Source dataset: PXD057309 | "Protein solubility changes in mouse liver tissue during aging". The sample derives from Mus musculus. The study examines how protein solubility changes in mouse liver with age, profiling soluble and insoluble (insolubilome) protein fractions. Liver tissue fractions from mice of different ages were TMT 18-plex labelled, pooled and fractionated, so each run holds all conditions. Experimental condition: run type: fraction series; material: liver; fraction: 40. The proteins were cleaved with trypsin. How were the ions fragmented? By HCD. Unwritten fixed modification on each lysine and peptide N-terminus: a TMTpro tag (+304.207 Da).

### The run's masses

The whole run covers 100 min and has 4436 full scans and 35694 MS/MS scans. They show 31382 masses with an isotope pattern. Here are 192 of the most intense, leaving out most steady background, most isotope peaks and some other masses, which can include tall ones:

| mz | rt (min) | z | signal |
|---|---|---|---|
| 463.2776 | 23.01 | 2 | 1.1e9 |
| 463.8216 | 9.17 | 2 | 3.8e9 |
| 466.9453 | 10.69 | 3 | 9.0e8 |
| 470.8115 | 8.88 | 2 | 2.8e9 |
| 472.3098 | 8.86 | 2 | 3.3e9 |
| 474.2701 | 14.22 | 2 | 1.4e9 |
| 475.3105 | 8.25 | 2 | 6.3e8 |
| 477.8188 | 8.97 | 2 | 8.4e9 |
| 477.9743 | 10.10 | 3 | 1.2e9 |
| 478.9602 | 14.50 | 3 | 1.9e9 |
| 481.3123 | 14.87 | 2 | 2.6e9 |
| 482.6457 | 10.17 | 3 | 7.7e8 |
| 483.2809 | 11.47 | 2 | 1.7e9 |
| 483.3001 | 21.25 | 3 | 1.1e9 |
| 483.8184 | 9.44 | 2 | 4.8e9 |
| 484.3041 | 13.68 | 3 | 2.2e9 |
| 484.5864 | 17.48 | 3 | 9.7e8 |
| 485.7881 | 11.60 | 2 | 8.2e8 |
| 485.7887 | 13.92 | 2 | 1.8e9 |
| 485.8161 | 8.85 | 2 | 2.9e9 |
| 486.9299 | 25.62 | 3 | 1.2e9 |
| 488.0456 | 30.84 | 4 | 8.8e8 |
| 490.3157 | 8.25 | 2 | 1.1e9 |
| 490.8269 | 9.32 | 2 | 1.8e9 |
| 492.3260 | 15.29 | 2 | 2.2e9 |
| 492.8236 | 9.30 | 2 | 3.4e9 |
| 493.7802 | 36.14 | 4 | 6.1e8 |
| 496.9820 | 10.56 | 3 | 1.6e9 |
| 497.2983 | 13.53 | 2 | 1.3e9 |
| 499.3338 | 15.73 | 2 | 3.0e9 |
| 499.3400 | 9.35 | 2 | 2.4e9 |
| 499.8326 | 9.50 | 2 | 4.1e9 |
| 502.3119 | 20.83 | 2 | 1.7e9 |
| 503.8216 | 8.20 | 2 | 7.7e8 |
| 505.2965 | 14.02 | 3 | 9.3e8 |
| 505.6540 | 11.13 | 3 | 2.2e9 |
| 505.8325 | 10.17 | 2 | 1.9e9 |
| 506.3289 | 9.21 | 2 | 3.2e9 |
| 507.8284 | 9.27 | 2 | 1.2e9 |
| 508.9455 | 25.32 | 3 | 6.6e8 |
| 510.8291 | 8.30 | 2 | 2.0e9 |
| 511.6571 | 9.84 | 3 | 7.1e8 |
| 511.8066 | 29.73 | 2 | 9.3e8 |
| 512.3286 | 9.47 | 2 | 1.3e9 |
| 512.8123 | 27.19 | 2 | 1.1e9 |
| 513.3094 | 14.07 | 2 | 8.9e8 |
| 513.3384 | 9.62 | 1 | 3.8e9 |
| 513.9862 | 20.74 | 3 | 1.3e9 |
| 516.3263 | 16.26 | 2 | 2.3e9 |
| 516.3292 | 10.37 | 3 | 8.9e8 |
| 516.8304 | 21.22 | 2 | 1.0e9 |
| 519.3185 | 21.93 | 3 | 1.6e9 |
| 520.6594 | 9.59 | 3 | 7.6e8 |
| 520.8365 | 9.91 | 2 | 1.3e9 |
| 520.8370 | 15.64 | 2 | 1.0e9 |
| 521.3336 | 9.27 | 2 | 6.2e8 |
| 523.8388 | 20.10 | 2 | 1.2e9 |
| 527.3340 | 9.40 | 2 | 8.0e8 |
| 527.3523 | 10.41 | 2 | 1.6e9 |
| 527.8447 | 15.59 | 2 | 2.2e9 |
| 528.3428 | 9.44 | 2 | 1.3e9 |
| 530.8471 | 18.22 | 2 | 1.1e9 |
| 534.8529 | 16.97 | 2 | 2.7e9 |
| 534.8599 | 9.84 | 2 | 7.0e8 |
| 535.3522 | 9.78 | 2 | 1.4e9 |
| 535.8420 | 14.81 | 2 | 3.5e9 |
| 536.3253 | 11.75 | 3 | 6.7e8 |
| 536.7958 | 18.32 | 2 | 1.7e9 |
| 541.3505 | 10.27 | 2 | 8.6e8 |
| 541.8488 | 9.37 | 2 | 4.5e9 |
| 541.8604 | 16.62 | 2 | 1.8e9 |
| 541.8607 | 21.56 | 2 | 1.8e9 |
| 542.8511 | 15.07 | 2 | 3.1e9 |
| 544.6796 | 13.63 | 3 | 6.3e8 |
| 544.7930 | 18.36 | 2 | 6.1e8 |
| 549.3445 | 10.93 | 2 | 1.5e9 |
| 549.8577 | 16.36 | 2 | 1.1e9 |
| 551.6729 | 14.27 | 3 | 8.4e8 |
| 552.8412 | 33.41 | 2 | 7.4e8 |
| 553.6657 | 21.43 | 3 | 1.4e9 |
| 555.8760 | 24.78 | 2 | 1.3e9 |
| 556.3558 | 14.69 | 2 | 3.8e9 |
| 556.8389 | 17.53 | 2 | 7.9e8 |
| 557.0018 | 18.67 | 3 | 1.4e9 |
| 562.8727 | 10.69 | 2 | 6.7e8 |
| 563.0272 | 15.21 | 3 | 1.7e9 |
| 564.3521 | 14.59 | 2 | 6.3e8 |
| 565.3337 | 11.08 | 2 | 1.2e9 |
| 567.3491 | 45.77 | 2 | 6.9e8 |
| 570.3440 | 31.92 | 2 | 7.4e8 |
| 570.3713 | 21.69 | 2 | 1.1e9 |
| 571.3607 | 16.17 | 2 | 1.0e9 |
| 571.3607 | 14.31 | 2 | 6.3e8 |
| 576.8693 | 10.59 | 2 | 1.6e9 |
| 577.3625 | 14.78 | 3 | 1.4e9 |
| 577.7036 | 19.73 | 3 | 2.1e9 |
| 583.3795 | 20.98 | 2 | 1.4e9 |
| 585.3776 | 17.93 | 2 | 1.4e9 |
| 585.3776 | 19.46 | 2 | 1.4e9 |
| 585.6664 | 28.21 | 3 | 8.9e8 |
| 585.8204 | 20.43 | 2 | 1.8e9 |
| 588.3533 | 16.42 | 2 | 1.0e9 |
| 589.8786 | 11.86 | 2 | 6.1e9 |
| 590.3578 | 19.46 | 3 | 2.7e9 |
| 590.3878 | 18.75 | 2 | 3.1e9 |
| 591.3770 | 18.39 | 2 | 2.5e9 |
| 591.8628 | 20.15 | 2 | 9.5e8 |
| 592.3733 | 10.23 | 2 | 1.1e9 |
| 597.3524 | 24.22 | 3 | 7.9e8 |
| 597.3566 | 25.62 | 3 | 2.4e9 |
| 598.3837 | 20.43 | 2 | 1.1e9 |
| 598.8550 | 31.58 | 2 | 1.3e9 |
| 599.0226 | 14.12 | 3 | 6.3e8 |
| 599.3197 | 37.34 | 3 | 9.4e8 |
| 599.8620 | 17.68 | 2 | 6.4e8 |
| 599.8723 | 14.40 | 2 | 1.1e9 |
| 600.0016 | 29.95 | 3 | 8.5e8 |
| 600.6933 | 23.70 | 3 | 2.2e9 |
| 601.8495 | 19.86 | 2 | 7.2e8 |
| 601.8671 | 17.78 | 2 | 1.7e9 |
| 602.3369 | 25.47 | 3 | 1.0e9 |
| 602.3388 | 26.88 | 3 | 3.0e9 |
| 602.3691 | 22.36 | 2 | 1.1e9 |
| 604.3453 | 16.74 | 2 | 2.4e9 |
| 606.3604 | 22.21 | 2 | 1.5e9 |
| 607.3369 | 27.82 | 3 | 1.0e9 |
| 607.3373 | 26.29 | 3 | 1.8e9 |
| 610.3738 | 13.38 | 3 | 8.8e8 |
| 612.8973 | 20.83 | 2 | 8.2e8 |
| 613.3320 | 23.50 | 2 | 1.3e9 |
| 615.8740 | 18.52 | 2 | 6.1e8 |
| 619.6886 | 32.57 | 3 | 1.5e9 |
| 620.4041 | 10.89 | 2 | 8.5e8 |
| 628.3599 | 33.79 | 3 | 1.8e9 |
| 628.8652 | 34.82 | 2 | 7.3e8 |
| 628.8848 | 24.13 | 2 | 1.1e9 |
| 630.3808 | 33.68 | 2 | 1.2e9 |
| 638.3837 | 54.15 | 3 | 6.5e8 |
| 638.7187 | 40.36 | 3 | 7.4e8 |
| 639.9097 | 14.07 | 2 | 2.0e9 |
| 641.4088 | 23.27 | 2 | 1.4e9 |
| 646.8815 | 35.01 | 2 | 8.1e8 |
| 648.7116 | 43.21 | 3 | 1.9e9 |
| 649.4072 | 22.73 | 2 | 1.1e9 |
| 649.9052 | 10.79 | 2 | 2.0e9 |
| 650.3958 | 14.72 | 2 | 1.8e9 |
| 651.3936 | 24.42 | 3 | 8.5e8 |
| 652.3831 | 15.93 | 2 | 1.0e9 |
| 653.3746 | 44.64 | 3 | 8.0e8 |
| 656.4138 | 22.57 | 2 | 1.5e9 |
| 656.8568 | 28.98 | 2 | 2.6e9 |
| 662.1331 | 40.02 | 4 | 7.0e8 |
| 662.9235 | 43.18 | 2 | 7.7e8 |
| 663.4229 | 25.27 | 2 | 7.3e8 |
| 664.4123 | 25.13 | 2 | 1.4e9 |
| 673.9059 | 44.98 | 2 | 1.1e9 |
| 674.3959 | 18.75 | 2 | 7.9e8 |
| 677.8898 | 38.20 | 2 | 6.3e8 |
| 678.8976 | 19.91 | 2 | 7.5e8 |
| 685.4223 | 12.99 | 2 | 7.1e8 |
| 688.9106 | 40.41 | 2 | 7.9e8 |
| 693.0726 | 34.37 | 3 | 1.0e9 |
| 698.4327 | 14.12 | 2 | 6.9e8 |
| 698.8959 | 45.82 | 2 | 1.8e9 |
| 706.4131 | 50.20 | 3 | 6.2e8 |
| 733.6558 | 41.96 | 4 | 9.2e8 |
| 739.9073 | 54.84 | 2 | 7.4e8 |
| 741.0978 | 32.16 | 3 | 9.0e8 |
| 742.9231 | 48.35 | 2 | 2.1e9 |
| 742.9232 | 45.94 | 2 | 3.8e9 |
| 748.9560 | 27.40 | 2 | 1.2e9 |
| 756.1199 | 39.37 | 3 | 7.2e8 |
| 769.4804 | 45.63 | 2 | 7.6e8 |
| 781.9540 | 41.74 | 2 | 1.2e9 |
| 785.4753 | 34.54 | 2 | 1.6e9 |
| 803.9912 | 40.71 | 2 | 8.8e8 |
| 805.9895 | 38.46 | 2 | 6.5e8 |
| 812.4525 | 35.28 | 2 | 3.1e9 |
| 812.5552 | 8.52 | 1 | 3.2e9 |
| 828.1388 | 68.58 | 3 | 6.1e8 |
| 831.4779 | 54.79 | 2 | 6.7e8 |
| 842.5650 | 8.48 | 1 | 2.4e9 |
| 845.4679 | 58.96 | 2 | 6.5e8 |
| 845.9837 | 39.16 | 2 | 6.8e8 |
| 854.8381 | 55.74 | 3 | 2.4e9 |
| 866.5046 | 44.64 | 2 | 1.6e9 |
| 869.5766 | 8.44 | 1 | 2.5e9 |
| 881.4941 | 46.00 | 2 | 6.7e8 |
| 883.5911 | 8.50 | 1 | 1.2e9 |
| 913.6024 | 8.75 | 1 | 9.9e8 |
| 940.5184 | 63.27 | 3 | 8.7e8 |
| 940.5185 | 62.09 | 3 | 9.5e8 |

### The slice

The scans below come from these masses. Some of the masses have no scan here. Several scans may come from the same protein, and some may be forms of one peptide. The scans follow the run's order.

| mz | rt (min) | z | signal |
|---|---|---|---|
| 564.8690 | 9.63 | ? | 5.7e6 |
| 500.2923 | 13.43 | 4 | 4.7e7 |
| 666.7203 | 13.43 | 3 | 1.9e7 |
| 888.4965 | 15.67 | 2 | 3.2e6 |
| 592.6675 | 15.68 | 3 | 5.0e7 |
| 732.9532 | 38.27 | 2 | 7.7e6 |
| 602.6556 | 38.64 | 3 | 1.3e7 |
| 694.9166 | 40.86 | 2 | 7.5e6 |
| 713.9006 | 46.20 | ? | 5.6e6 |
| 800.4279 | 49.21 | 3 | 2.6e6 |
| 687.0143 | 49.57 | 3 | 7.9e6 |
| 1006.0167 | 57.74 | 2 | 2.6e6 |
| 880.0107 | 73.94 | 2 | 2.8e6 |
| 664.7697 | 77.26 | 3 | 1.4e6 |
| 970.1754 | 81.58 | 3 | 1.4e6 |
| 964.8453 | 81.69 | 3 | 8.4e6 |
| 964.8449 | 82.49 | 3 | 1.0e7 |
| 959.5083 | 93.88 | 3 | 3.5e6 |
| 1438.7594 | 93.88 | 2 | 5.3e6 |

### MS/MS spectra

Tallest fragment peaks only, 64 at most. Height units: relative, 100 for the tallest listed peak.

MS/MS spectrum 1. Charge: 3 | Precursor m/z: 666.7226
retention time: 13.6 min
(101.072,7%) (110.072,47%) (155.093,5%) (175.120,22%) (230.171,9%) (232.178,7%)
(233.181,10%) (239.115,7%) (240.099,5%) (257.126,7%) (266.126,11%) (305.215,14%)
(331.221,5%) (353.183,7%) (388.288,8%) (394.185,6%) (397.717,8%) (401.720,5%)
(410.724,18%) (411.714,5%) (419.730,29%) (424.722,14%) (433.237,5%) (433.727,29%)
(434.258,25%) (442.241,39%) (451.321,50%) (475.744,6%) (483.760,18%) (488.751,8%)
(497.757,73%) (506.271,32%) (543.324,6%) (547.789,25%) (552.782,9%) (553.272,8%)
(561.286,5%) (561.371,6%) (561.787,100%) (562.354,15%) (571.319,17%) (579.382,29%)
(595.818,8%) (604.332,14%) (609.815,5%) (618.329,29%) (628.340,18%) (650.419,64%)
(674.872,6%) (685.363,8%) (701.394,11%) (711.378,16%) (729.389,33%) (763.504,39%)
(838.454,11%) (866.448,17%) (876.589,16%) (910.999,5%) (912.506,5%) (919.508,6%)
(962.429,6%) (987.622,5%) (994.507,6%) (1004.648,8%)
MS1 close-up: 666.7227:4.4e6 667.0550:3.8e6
Ions assigned:
451.321	y1+
579.382	y2+
650.419	y3+
763.504	y4+
876.589	y5+
1004.648	y6+
434.258	b1+
571.319	b2+
628.340	b3+
729.389	b4+
866.448	b5+
433.727	b5++
994.507	b6+
497.757	b6++
561.787	b7++
618.329	b8++
674.872	b9++
561.371	y2-H2O+
562.354	y2-NH3+
987.622	y6-NH3+
711.378	b4-H2O+
424.722	b5-H2O++
488.751	b6-H2O++
552.782	b7-H2O++
553.272	b7-NH3++
609.815	b8-NH3++
543.324	a2+
701.394	a4+
838.454	a5+
239.115	internal TH
257.126	internal QQ
266.126	internal HQ
394.185	internal HQQ
101.072	imm(Q)
110.072	imm(H)
305.215	cleaved tag
Hits:
1. EHGTHQQLLAQK - 99%
From: Phosphatidylcholine translocator ABCB4 (Abcb4, P21440) (or a close relative)

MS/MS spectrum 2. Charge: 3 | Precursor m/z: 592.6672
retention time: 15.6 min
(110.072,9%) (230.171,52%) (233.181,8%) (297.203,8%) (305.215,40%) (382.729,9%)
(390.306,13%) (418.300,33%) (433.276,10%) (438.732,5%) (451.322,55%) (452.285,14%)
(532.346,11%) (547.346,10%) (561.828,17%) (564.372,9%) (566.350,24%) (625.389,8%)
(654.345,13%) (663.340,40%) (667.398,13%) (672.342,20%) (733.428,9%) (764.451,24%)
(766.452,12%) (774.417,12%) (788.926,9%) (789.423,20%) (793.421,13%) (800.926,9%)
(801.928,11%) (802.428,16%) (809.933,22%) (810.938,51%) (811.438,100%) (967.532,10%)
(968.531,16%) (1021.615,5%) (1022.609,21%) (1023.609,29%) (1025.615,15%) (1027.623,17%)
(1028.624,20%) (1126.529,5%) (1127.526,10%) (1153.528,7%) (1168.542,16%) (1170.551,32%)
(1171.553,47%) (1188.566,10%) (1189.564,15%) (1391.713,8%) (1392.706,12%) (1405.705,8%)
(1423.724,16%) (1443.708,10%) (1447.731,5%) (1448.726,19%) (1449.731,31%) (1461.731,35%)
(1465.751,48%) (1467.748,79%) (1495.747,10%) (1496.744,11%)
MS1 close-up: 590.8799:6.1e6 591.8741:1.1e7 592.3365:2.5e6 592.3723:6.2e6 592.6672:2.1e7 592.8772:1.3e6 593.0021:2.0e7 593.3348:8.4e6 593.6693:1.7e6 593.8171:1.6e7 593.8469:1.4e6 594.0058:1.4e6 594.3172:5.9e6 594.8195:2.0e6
Ions assigned:
451.322	y1+
566.350	y2+
667.398	y3+
764.451	y4+
382.729	y4++
561.828	y7++
452.285	b1+
654.345	b3+
663.340	b9++
793.421	b4-NH3+
305.215	cleaved tag
Hits:
1. FSDRTTPTDK - 99%
From: Sterol carrier protein 2 (Scp2, P32020)

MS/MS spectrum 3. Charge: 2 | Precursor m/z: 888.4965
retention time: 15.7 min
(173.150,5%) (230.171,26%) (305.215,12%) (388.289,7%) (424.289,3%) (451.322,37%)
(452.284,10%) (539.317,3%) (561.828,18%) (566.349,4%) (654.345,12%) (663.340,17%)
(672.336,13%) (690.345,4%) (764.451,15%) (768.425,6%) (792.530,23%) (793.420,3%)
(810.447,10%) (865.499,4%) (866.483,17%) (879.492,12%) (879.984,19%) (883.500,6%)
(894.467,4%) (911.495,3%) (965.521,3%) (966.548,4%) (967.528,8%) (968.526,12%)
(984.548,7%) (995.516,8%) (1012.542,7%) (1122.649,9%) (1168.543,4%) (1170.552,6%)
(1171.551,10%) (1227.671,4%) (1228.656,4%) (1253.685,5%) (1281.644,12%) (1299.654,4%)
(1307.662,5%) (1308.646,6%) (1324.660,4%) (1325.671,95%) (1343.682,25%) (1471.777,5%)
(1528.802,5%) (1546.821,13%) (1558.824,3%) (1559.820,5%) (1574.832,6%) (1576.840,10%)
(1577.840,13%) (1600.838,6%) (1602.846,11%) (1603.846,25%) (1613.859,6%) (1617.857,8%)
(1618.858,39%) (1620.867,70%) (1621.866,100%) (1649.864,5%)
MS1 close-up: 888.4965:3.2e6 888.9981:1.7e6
The same neutral mass as scan 2, at another charge and at about the same time. Recurring here: that scan's b1+, b3+, b9++, y1+, y2+, y4+ and y7++.
Ions assigned:
451.322	y1+
566.349	y2+
764.451	y4+
865.499	y5+
966.548	y6+
1122.649	y7+
561.828	y7++
452.284	b1+
539.317	b2+
654.345	b3+
810.447	b4+
911.495	b5+
1012.542	b6+
1325.671	b9+
663.340	b9++
793.420	b4-NH3+
894.467	b5-NH3+
995.516	b6-NH3+
1307.662	b9-H2O+
1308.646	b9-NH3+
424.289	a1+
883.500	a5+
984.548	a6+
879.492	p-H2O++
879.984	p-NH3++
305.215	cleaved tag
Hits:
1. FSDRTTPTDK - 99%
From: Sterol carrier protein 2 (Scp2, P32020)

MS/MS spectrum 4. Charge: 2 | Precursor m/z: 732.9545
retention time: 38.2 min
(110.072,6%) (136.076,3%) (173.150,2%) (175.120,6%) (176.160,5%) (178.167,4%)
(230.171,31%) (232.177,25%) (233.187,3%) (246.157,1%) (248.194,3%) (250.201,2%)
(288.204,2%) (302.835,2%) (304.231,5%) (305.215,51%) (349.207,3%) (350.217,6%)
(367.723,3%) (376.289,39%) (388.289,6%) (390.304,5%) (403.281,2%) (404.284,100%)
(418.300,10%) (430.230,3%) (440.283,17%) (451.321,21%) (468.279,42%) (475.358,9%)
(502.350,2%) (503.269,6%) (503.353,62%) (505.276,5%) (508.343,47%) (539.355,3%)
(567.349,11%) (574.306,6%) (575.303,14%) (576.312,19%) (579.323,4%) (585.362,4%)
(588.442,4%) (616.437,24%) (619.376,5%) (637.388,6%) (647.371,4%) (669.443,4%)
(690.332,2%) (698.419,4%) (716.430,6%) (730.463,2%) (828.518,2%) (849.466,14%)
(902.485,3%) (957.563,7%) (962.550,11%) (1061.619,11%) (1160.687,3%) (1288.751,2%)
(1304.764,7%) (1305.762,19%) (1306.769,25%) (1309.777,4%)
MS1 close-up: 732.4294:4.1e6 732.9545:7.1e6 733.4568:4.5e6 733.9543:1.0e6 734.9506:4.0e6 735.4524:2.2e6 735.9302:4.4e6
Ions assigned:
451.321	y1+
508.343	y2+
637.388	y3+
367.723	y4++
849.466	y5+
962.550	y6+
1061.619	y7+
404.284	b1+
503.353	b2+
616.437	b3+
828.518	b5+
957.563	b6+
619.376	y3-H2O+
716.430	y4-H2O+
376.289	a1+
475.358	a2+
588.442	a3+
305.215	cleaved tag
Hits:
1. VVLDPEGK - 99%
From: DBH-like monooxygenase protein 1 (Moxd1, Q9CXI3)

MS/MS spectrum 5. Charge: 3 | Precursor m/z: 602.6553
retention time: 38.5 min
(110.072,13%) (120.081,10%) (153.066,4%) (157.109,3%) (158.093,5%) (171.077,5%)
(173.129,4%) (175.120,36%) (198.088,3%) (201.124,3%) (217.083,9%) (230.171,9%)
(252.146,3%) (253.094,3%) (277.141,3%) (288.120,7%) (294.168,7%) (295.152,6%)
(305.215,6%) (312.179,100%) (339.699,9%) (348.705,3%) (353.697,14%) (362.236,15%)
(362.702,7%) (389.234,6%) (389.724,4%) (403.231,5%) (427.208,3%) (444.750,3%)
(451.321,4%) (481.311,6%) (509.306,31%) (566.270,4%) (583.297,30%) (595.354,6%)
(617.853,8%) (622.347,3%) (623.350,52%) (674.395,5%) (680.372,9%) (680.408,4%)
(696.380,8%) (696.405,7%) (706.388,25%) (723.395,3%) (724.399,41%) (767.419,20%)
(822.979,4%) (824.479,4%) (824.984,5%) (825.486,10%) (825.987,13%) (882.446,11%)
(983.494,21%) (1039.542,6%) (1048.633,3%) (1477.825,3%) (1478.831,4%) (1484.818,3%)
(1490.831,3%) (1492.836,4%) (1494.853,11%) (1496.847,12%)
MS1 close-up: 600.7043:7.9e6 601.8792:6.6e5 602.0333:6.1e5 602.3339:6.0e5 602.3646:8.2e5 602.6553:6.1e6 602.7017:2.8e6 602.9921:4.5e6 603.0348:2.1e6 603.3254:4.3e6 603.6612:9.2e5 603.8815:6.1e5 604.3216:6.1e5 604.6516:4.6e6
Ions assigned:
175.120	y1+
312.179	y2+
427.208	y3+
583.297	y5+
696.380	y6+
767.419	y7+
882.446	y8+
983.494	y9+
362.236	b1+
509.306	b2+
623.350	b3+
724.399	b4+
1039.542	b7+
157.109	y1-H2O+
158.093	y1-NH3+
294.168	y2-H2O+
295.152	y2-NH3+
566.270	y5-NH3+
706.388	b4-H2O+
481.311	a2+
595.354	a3+
696.405	a4+
173.129	internal TV-CO
201.124	internal TV
217.083	internal TD
253.094	internal DH
288.120	internal TDA
110.072	imm(H)
120.081	imm(F)
305.215	cleaved tag
Hits:
1. GFNTVTDAIGVDHR - 99%
From: Dihydroorotate dehydrogenase (quinone), mitochondrial (Dhodh, O35435)

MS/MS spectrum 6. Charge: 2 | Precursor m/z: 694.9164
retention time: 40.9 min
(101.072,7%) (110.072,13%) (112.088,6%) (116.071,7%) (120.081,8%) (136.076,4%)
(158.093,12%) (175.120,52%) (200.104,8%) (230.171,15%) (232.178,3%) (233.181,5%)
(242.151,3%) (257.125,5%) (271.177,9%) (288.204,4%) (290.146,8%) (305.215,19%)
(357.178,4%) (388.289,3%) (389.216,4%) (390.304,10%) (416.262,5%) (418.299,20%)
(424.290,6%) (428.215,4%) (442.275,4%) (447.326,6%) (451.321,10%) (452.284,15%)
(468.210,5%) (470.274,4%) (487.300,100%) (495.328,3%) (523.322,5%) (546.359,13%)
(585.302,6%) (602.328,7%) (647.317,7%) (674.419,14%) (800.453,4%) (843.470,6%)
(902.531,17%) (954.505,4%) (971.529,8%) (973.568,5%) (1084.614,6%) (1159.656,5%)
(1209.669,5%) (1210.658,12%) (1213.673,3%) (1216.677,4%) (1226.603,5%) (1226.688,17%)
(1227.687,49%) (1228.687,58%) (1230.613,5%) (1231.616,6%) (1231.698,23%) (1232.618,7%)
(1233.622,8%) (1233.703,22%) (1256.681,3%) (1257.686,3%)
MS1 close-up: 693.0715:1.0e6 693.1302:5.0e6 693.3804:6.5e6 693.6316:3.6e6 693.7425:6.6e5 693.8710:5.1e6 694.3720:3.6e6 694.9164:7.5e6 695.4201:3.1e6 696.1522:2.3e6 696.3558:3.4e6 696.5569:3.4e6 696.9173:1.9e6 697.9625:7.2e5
Ions assigned:
175.120	y1+
288.204	y2+
416.262	y3+
487.300	y4+
602.328	y5+
843.470	y7+
971.529	y8+
418.299	b1+
546.359	b2+
674.419	b3+
902.531	b5+
973.568	b6+
158.093	y1-NH3+
271.177	y2-NH3+
470.274	y4-NH3+
585.302	y5-NH3+
954.505	y8-NH3+
390.304	a1+
200.104	internal AQ
242.151	internal QL
257.125	internal QQ
357.178	internal QLD
428.215	internal QLDA
101.072	imm(Q)
112.088	imm(R-NH3)
305.215	cleaved tag
Hits:
1. LQQLDAQLR - 99%
From: Angiopoietin-related protein 6 (Angptl6, Q8R0Z6)

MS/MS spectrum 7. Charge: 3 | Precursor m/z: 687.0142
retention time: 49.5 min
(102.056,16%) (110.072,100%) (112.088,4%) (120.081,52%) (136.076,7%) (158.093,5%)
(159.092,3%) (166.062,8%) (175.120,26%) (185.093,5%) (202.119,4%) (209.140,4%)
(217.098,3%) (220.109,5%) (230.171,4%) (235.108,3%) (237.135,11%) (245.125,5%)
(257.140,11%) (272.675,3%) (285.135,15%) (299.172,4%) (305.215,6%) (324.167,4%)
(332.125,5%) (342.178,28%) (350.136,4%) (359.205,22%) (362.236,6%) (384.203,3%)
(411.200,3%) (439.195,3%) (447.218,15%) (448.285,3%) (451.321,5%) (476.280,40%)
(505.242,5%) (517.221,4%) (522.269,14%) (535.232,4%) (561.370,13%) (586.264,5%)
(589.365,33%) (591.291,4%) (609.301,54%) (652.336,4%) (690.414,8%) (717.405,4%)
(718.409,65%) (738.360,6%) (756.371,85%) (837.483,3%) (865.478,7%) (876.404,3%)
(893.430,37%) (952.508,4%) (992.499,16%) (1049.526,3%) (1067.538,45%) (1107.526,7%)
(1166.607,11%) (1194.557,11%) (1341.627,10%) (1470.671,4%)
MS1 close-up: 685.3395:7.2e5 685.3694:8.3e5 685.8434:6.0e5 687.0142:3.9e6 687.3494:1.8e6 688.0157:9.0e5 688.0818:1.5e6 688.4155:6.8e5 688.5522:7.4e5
Ions assigned:
175.120	y1+
359.205	y3+
522.269	y4+
609.301	y5+
756.371	y6+
893.430	y7+
447.218	y7++
992.499	y8+
1107.526	y9+
1194.557	y10+
1341.627	y11+
1470.671	y12+
362.236	b1+
476.280	b2+
589.365	b3+
718.409	b4+
865.478	b5+
952.508	b6+
1067.538	b7+
1166.607	b8+
652.336	b9++
158.093	y1-NH3+
245.125	y2-NH3+
342.178	y3-NH3+
505.242	y4-NH3+
591.291	y5-H2O+
738.360	y6-H2O+
876.404	y7-NH3+
1049.526	b7-H2O+
448.285	a2+
561.370	a3+
690.414	a4+
837.483	a5+
185.093	internal PS
209.140	internal VH-CO
217.098	internal FS-H2O
235.108	internal FS
237.135	internal VH
257.140	internal HF-CO
285.135	internal HF
332.125	internal FSD-H2O
350.136	internal FSD
384.203	internal VHF
439.195	internal SDVH
535.232	internal HFSY
102.056	imm(E)
110.072	imm(H)
112.088	imm(R-NH3)
120.081	imm(F)
136.076	imm(Y)
305.215	cleaved tag
Hits:
1. GNLEFSDVHFSYPSR - 99%
From: Phosphatidylcholine translocator ABCB4 (Abcb4, P21440)

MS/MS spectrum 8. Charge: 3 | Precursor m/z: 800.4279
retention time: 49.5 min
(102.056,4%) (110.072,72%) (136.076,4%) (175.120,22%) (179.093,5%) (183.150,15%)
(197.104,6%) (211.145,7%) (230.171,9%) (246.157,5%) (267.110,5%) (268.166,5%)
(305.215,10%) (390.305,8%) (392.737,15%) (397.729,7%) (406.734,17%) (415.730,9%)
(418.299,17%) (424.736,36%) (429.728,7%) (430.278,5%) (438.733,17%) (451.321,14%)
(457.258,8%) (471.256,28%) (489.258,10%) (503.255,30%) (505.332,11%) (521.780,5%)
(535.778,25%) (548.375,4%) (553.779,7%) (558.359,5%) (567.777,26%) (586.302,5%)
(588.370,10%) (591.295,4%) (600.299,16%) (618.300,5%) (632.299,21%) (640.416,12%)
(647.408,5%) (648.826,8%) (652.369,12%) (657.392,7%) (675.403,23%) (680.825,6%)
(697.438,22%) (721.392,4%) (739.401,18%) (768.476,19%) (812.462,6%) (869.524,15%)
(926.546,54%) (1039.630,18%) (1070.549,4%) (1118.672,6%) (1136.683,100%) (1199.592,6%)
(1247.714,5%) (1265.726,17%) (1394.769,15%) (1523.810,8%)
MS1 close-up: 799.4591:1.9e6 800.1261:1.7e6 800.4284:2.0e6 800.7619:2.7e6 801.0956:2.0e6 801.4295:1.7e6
Ions assigned:
175.120	y1+
246.157	y2+
430.278	y4+
640.416	y6+
697.438	y7+
768.476	y8+
869.524	y9+
926.546	y10+
1039.630	y11+
1136.683	y12+
1265.726	y13+
1394.769	y14+
1523.810	y15+
418.299	b1+
505.332	b2+
652.369	b3+
739.401	b4+
438.733	b5++
503.255	b6++
567.777	b7++
632.299	b8++
680.825	b9++
1118.672	y12-H2O+
1247.714	y13-H2O+
588.370	b3-CH4SO+
675.403	b4-CH4SO+
721.392	b4-H2O+
812.462	b5-CH4SO+
429.728	b5-H2O++
1070.549	b7-CH4SO+
1199.592	b8-CH4SO+
390.305	a1+
183.150	internal PL-CO
211.145	internal PL
267.110	internal HE
268.166	internal PLG
102.056	imm(E)
110.072	imm(H)
305.215	cleaved tag
Hits:
1. ISM[+15.9949]SHEEEPLGTAGPLALAR - 99%
From: Mannose-1-phosphate guanylyltransferase catalytic subunit beta (Gmppb, Q8BTZ7)

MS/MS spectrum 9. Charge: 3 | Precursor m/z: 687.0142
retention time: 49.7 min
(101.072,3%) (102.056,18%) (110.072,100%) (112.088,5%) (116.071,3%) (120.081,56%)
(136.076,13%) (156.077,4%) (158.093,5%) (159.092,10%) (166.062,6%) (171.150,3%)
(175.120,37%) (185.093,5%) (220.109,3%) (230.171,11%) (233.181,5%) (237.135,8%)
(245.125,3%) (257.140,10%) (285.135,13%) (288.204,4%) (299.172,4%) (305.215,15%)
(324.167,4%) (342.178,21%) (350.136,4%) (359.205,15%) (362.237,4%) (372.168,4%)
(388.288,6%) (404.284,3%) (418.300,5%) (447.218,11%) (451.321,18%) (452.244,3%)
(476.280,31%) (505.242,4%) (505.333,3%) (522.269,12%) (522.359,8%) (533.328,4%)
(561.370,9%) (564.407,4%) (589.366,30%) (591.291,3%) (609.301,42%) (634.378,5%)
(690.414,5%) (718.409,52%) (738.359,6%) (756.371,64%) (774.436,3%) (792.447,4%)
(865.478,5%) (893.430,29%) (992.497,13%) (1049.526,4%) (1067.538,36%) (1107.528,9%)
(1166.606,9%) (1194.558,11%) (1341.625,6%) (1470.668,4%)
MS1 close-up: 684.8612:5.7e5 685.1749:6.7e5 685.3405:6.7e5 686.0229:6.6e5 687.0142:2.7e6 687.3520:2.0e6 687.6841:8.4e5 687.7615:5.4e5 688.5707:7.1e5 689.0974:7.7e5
The same precursor as scan 7 and at about the same time. Shared peaks include scan 7's y6+, y7+, y7++, y8+, y9+, y10+, y11+ and y12+.
Ions assigned:
175.120	y1+
359.205	y3+
522.269	y4+
609.301	y5+
756.371	y6+
893.430	y7+
447.218	y7++
992.497	y8+
1107.528	y9+
1194.558	y10+
1341.625	y11+
1470.668	y12+
362.237	b1+
476.280	b2+
589.366	b3+
718.409	b4+
865.478	b5+
1067.538	b7+
1166.606	b8+
158.093	y1-NH3+
245.125	y2-NH3+
342.178	y3-NH3+
505.242	y4-NH3+
591.291	y5-H2O+
738.359	y6-H2O+
1049.526	b7-H2O+
561.370	a3+
690.414	a4+
185.093	internal PS
237.135	internal VH
257.140	internal HF-CO
285.135	internal HF
350.136	internal FSD
372.168	internal HFS
102.056	imm(E)
110.072	imm(H)
112.088	imm(R-NH3)
120.081	imm(F)
136.076	imm(Y)
305.215	cleaved tag
Hits:
1. GNLEFSDVHFSYPSR - 99%
From: Phosphatidylcholine translocator ABCB4 (Abcb4, P21440)

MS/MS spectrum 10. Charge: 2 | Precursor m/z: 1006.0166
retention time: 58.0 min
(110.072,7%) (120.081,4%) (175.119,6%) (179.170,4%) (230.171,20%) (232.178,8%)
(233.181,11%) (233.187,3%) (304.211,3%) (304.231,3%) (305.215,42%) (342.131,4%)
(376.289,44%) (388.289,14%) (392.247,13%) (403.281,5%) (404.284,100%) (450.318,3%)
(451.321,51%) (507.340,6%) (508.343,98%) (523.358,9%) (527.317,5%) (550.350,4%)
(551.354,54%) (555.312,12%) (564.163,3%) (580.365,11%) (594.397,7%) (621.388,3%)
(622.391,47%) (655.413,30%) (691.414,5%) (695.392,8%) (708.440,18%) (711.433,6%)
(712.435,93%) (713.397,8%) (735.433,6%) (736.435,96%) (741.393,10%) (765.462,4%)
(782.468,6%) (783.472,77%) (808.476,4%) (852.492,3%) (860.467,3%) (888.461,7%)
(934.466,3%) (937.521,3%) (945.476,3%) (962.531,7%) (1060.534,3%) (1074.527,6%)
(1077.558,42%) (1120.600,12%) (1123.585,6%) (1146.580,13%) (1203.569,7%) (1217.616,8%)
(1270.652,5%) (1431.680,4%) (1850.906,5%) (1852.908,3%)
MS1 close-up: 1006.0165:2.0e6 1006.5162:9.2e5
Ions assigned:
451.321	y1+
580.365	y2+
695.392	y3+
808.476	y4+
937.521	y5+
1123.585	y7+
1270.652	y8+
392.247	b1+
555.312	b2+
741.393	b3+
888.461	b4+
945.476	b5+
1074.527	b6+
1203.569	b7+
1431.680	b9+
527.317	a2+
713.397	a3+
860.467	a4+
120.081	imm(F)
305.215	cleaved tag
Hits:
1. SYWFGEEIDEK - 90%
From: Phospholipid-transporting ATPase ABCA1 (Abca1, P41233)

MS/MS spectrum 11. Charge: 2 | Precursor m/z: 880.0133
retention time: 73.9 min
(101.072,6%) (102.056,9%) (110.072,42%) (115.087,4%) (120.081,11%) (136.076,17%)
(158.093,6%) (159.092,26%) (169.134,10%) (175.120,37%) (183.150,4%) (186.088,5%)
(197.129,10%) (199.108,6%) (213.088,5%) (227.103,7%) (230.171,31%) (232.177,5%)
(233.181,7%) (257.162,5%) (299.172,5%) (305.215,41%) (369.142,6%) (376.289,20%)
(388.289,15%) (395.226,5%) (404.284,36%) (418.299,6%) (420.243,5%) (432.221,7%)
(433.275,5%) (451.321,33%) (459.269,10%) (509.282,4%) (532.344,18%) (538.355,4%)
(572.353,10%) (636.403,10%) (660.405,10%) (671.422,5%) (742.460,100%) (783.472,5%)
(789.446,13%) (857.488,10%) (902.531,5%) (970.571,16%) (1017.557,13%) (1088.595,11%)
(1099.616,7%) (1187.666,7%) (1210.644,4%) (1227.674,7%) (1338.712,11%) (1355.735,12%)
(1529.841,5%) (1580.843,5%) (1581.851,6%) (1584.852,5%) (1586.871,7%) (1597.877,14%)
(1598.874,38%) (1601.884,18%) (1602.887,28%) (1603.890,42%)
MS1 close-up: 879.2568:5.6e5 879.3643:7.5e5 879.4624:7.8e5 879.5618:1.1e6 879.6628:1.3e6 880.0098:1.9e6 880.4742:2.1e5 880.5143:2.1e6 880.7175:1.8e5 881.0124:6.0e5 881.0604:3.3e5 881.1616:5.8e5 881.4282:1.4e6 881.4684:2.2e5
Ions assigned:
175.120	y1+
459.269	y4+
572.353	y5+
671.422	y6+
742.460	y7+
857.488	y8+
970.571	y9+
1099.616	y10+
1227.674	y11+
1355.735	y12+
404.284	b1+
532.344	b2+
660.405	b3+
789.446	b4+
902.531	b5+
1017.557	b6+
1088.595	b7+
1187.666	b8+
158.093	y1-NH3+
257.162	y2-NH3+
420.243	y8-H2O++
1210.644	y11-NH3+
1338.712	y12-NH3+
376.289	a1+
186.088	internal GQ
299.172	internal IGQ
101.072	imm(Q)
102.056	imm(E)
305.215	cleaved tag
Hits:
1. VQQEIDAVIGQVR - 99%
From: Cytochrome P450 2D10 (Cyp2d10, P24456)

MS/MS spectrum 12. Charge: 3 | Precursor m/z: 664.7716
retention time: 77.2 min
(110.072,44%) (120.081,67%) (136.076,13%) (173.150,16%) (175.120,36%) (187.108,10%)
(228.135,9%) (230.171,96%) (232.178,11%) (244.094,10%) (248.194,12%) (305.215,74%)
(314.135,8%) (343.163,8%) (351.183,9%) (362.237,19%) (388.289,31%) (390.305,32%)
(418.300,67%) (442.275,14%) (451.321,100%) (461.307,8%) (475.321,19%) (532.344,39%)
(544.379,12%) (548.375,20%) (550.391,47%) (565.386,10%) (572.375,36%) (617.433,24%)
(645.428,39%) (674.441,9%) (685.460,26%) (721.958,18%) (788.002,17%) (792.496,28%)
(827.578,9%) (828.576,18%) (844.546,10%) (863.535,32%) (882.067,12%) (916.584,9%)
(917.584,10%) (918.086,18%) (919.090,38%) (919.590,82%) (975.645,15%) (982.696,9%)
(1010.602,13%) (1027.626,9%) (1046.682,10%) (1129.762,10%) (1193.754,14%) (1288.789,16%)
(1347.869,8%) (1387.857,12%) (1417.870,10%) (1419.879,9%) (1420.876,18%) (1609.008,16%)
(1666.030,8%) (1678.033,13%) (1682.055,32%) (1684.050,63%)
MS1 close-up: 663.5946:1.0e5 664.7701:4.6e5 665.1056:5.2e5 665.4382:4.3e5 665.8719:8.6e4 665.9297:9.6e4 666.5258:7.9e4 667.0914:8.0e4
Ions assigned:
451.321	y1+
550.391	y2+
982.696	y3+
1129.762	y4+
565.386	y4++
1347.869	y6+
674.441	y6++
788.002	y9++
418.300	b1+
475.321	b2+
532.344	b3+
645.428	b4+
792.496	b5+
863.535	b6+
1010.602	b7+
721.958	b8++
390.305	a1+
617.433	a4+
228.135	internal GGI
120.081	imm(F)
305.215	cleaved tag
Hits:
1. IGGIFAFKVK - 99%
From: Sterol carrier protein 2 (Scp2, P32020)

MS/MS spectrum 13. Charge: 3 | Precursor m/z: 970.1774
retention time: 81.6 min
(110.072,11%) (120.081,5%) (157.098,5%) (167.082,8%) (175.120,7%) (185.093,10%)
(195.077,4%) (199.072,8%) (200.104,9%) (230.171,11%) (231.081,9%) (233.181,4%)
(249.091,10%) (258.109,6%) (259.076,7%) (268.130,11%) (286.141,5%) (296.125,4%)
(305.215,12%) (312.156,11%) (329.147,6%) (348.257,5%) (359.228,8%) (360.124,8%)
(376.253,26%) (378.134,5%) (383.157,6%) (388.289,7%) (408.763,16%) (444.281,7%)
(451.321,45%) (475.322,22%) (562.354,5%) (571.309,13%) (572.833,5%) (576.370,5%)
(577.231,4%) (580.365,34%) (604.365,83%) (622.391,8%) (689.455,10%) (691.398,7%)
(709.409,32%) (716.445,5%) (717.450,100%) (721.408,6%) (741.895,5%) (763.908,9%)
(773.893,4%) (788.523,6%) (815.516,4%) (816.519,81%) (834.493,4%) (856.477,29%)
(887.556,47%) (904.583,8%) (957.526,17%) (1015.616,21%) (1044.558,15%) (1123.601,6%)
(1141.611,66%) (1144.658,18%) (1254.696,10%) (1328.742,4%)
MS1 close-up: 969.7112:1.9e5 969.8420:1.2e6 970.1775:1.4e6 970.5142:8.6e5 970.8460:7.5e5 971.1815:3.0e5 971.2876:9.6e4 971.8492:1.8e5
Ions assigned:
451.321	y1+
580.365	y2+
709.409	y3+
856.477	y4+
957.526	y5+
1044.558	y6+
1141.611	y7+
571.309	y7++
1254.696	y8+
376.253	b1+
475.322	b2+
604.365	b3+
717.450	b4+
816.519	b5+
887.556	b6+
1015.616	b7+
1144.658	b8+
562.354	y2-H2O+
691.398	y3-H2O+
1123.601	y7-H2O+
348.257	a1+
576.370	a3+
689.455	a4+
788.523	a5+
157.098	internal PS-CO
167.082	internal PS-H2O
185.093	internal PS
200.104	internal AQ
231.081	internal M[+15.9949]T-H2O
249.091	internal M[+15.9949]T
258.109	internal QE
268.130	internal PST-H2O
286.141	internal PST
329.147	internal AQE
120.081	imm(F)
305.215	cleaved tag
Hits:
1. AVEIVAQEM[+15.9949]M[+15.9949]TDLPSTFEEK - 90%
From: Sterol carrier protein 2 (Scp2, P32020)

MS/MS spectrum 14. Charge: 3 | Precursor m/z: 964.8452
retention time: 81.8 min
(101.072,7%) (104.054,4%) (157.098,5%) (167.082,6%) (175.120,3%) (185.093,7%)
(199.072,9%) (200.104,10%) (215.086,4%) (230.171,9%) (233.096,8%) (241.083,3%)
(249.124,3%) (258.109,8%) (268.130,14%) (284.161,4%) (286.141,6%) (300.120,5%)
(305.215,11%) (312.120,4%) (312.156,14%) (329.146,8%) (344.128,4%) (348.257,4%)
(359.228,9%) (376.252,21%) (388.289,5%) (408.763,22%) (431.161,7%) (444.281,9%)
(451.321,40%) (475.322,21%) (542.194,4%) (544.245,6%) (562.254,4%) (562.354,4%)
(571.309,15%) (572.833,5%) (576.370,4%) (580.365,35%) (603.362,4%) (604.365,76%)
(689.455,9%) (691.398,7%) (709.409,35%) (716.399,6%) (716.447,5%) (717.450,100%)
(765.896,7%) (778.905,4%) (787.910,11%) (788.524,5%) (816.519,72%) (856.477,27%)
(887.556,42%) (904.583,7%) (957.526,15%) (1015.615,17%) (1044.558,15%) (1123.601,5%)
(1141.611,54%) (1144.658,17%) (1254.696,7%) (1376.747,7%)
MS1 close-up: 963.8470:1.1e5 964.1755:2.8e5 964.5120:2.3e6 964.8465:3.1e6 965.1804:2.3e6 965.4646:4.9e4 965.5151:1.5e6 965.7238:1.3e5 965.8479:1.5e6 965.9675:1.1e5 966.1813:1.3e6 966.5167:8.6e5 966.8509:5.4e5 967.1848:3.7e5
Ions assigned:
451.321	y1+
580.365	y2+
709.409	y3+
856.477	y4+
957.526	y5+
1044.558	y6+
1141.611	y7+
571.309	y7++
1254.696	y8+
376.252	b1+
475.322	b2+
604.365	b3+
717.450	b4+
816.519	b5+
887.556	b6+
1015.615	b7+
1144.658	b8+
562.354	y2-H2O+
691.398	y3-H2O+
1123.601	y7-H2O+
348.257	a1+
576.370	a3+
689.455	a4+
788.524	a5+
157.098	internal PS-CO
167.082	internal PS-H2O
185.093	internal PS
200.104	internal AQ
249.124	internal TF
258.109	internal QE
268.130	internal PST-H2O
286.141	internal PST
329.146	internal AQE
562.254	internal PSTFE
101.072	imm(Q)
104.054	imm(M)
305.215	cleaved tag
Hits:
1. AVEIVAQEMM[+15.9949]TDLPSTFEEK - 50%
2. AVEIVAQEM[+15.9949]MTDLPSTFEEK - 40%
From: Sterol carrier protein 2 (Scp2, P32020)

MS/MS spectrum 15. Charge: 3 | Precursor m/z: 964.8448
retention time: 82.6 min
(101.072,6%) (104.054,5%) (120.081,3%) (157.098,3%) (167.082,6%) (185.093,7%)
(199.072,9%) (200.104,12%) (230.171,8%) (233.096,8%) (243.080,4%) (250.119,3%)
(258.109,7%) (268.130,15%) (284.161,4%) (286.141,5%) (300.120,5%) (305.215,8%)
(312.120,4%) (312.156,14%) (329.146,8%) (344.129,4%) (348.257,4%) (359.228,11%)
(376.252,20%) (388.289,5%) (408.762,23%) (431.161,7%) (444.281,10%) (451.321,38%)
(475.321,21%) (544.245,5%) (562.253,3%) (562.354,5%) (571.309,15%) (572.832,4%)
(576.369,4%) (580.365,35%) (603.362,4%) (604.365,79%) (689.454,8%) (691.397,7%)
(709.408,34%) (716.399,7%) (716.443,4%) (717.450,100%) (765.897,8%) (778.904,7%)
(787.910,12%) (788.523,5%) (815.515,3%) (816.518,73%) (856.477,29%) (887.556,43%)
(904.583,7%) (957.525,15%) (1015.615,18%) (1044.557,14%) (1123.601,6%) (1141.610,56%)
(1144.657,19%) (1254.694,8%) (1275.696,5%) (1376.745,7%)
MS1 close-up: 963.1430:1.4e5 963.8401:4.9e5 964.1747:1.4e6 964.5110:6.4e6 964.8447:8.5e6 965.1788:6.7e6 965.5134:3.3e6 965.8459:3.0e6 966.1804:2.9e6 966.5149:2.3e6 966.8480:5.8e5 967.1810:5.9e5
Against scan 13, this peptide measures about 16.00 Da lighter. Recurring here: that scan's y2+, y3+, y4+, y5+, y6+, y7+, y7++ and y8+.
Ions assigned:
451.321	y1+
580.365	y2+
709.408	y3+
856.477	y4+
957.525	y5+
1044.557	y6+
1141.610	y7+
571.309	y7++
1254.694	y8+
376.252	b1+
475.321	b2+
604.365	b3+
717.450	b4+
816.518	b5+
887.556	b6+
1015.615	b7+
1144.657	b8+
1275.696	b9+
562.354	y2-H2O+
691.397	y3-H2O+
1123.601	y7-H2O+
348.257	a1+
576.369	a3+
689.454	a4+
788.523	a5+
157.098	internal PS-CO
167.082	internal PS-H2O
185.093	internal PS
200.104	internal AQ
258.109	internal QE
268.130	internal PST-H2O
286.141	internal PST
329.146	internal AQE
562.253	internal PSTFE
101.072	imm(Q)
104.054	imm(M)
120.081	imm(F)
305.215	cleaved tag
Hits:
1. AVEIVAQEMM[+15.9949]TDLPSTFEEK - 85%
2. something unlisted - 15%
From: Sterol carrier protein 2 (Scp2, P32020)

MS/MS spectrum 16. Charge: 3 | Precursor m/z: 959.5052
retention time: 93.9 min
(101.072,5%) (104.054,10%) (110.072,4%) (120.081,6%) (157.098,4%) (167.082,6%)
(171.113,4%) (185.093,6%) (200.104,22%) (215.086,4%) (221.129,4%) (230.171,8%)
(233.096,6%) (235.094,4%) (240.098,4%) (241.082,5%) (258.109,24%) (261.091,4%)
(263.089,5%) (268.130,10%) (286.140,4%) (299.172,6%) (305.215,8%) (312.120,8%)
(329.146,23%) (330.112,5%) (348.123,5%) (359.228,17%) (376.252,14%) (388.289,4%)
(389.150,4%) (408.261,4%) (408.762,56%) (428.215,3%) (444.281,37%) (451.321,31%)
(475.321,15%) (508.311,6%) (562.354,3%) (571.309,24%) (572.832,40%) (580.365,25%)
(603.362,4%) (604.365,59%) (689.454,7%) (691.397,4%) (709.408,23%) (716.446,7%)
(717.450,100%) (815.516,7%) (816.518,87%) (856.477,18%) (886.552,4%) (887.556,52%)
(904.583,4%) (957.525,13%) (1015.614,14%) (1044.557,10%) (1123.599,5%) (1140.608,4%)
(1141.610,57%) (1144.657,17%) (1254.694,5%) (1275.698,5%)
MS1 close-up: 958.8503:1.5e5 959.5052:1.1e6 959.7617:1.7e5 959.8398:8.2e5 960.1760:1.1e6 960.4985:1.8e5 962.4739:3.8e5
Compared with scan 15, the neutral mass is about 16.02 Da lighter. The peaks in common include that scan's y2+, y3+, y4+, y5+, y6+, y7+, y7++ and y8+.
Ions assigned:
451.321	y1+
580.365	y2+
709.408	y3+
856.477	y4+
957.525	y5+
1044.557	y6+
1141.610	y7+
571.309	y7++
1254.694	y8+
376.252	b1+
475.321	b2+
604.365	b3+
717.450	b4+
816.518	b5+
887.556	b6+
1015.614	b7+
1144.657	b8+
1275.698	b9+
562.354	y2-H2O+
691.397	y3-H2O+
1123.599	y7-H2O+
689.454	a4+
157.098	internal PS-CO
167.082	internal PS-H2O
171.113	internal VA
185.093	internal PS
200.104	internal AQ
215.086	internal MT-H2O
233.096	internal MT
235.094	internal MM-CO
240.098	internal QE-H2O
258.109	internal QE
261.091	internal EM
263.089	internal MM
268.130	internal PST-H2O
286.140	internal PST
299.172	internal VAQ
329.146	internal AQE
330.112	internal MTD-H2O
348.123	internal MTD
389.150	internal QEM
428.215	internal VAQE
101.072	imm(Q)
104.054	imm(M)
120.081	imm(F)
305.215	cleaved tag
Hits:
1. AVEIVAQEMMTDLPSTFEEK - 99%
From: Sterol carrier protein 2 (Scp2, P32020)

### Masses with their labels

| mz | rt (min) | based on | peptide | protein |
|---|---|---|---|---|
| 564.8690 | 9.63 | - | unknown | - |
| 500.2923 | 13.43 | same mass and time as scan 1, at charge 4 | EHGTHQQLLAQK | Abcb4 (or a close relative) |
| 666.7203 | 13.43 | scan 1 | EHGTHQQLLAQK | Abcb4 (or a close relative) |
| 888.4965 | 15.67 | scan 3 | FSDRTTPTDK | Scp2 |
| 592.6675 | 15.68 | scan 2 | FSDRTTPTDK | Scp2 |
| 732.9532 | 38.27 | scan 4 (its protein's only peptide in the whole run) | VVLDPEGK | Moxd1 (rests on one peptide) |
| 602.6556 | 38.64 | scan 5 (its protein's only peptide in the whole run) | GFNTVTDAIGVDHR | Dhodh (rests on one peptide) |
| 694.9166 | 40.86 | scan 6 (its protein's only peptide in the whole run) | LQQLDAQLR | Angptl6 (rests on one peptide) |
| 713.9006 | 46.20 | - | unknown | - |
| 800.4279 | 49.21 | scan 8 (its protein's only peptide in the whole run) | ISM[+15.9949]SHEEEPLGTAGPLALAR | Gmppb (rests on one peptide) |
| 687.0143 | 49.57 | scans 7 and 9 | GNLEFSDVHFSYPSR | Abcb4 |
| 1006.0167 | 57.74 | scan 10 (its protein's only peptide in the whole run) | SYWFGEEIDEK | Abca1 (rests on one peptide) |
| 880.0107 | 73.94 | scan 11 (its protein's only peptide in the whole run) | VQQEIDAVIGQVR | Cyp2d10 (rests on one peptide) |
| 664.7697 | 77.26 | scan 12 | IGGIFAFKVK | Scp2 |
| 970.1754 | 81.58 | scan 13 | AVEIVAQEM[+15.9949]M[+15.9949]TDLPSTFEEK | Scp2 |
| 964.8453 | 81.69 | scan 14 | AVEIVAQEMM[+15.9949]TDLPSTFEEK (site uncertain) | Scp2 |
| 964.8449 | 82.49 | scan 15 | AVEIVAQEMM[+15.9949]TDLPSTFEEK | Scp2 |
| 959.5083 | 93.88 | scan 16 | AVEIVAQEMMTDLPSTFEEK | Scp2 |
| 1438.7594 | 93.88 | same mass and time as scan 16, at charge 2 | AVEIVAQEMMTDLPSTFEEK | Scp2 |

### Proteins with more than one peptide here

- Scans 1, 7 and 9: 2 peptides of Phosphatidylcholine translocator ABCB4 (Abcb4, P21440). These scans cover residues 389-403 and 1249-1260 of its 1276 residues. 1 of the peptides could also come from a close relative.
- Scans 2, 3, 12, 13, 14, 15 and 16: 3 peptides of Sterol carrier protein 2 (Scp2, P32020). These scans cover residues 133-142, 251-270 and 455-464 of its 547 residues.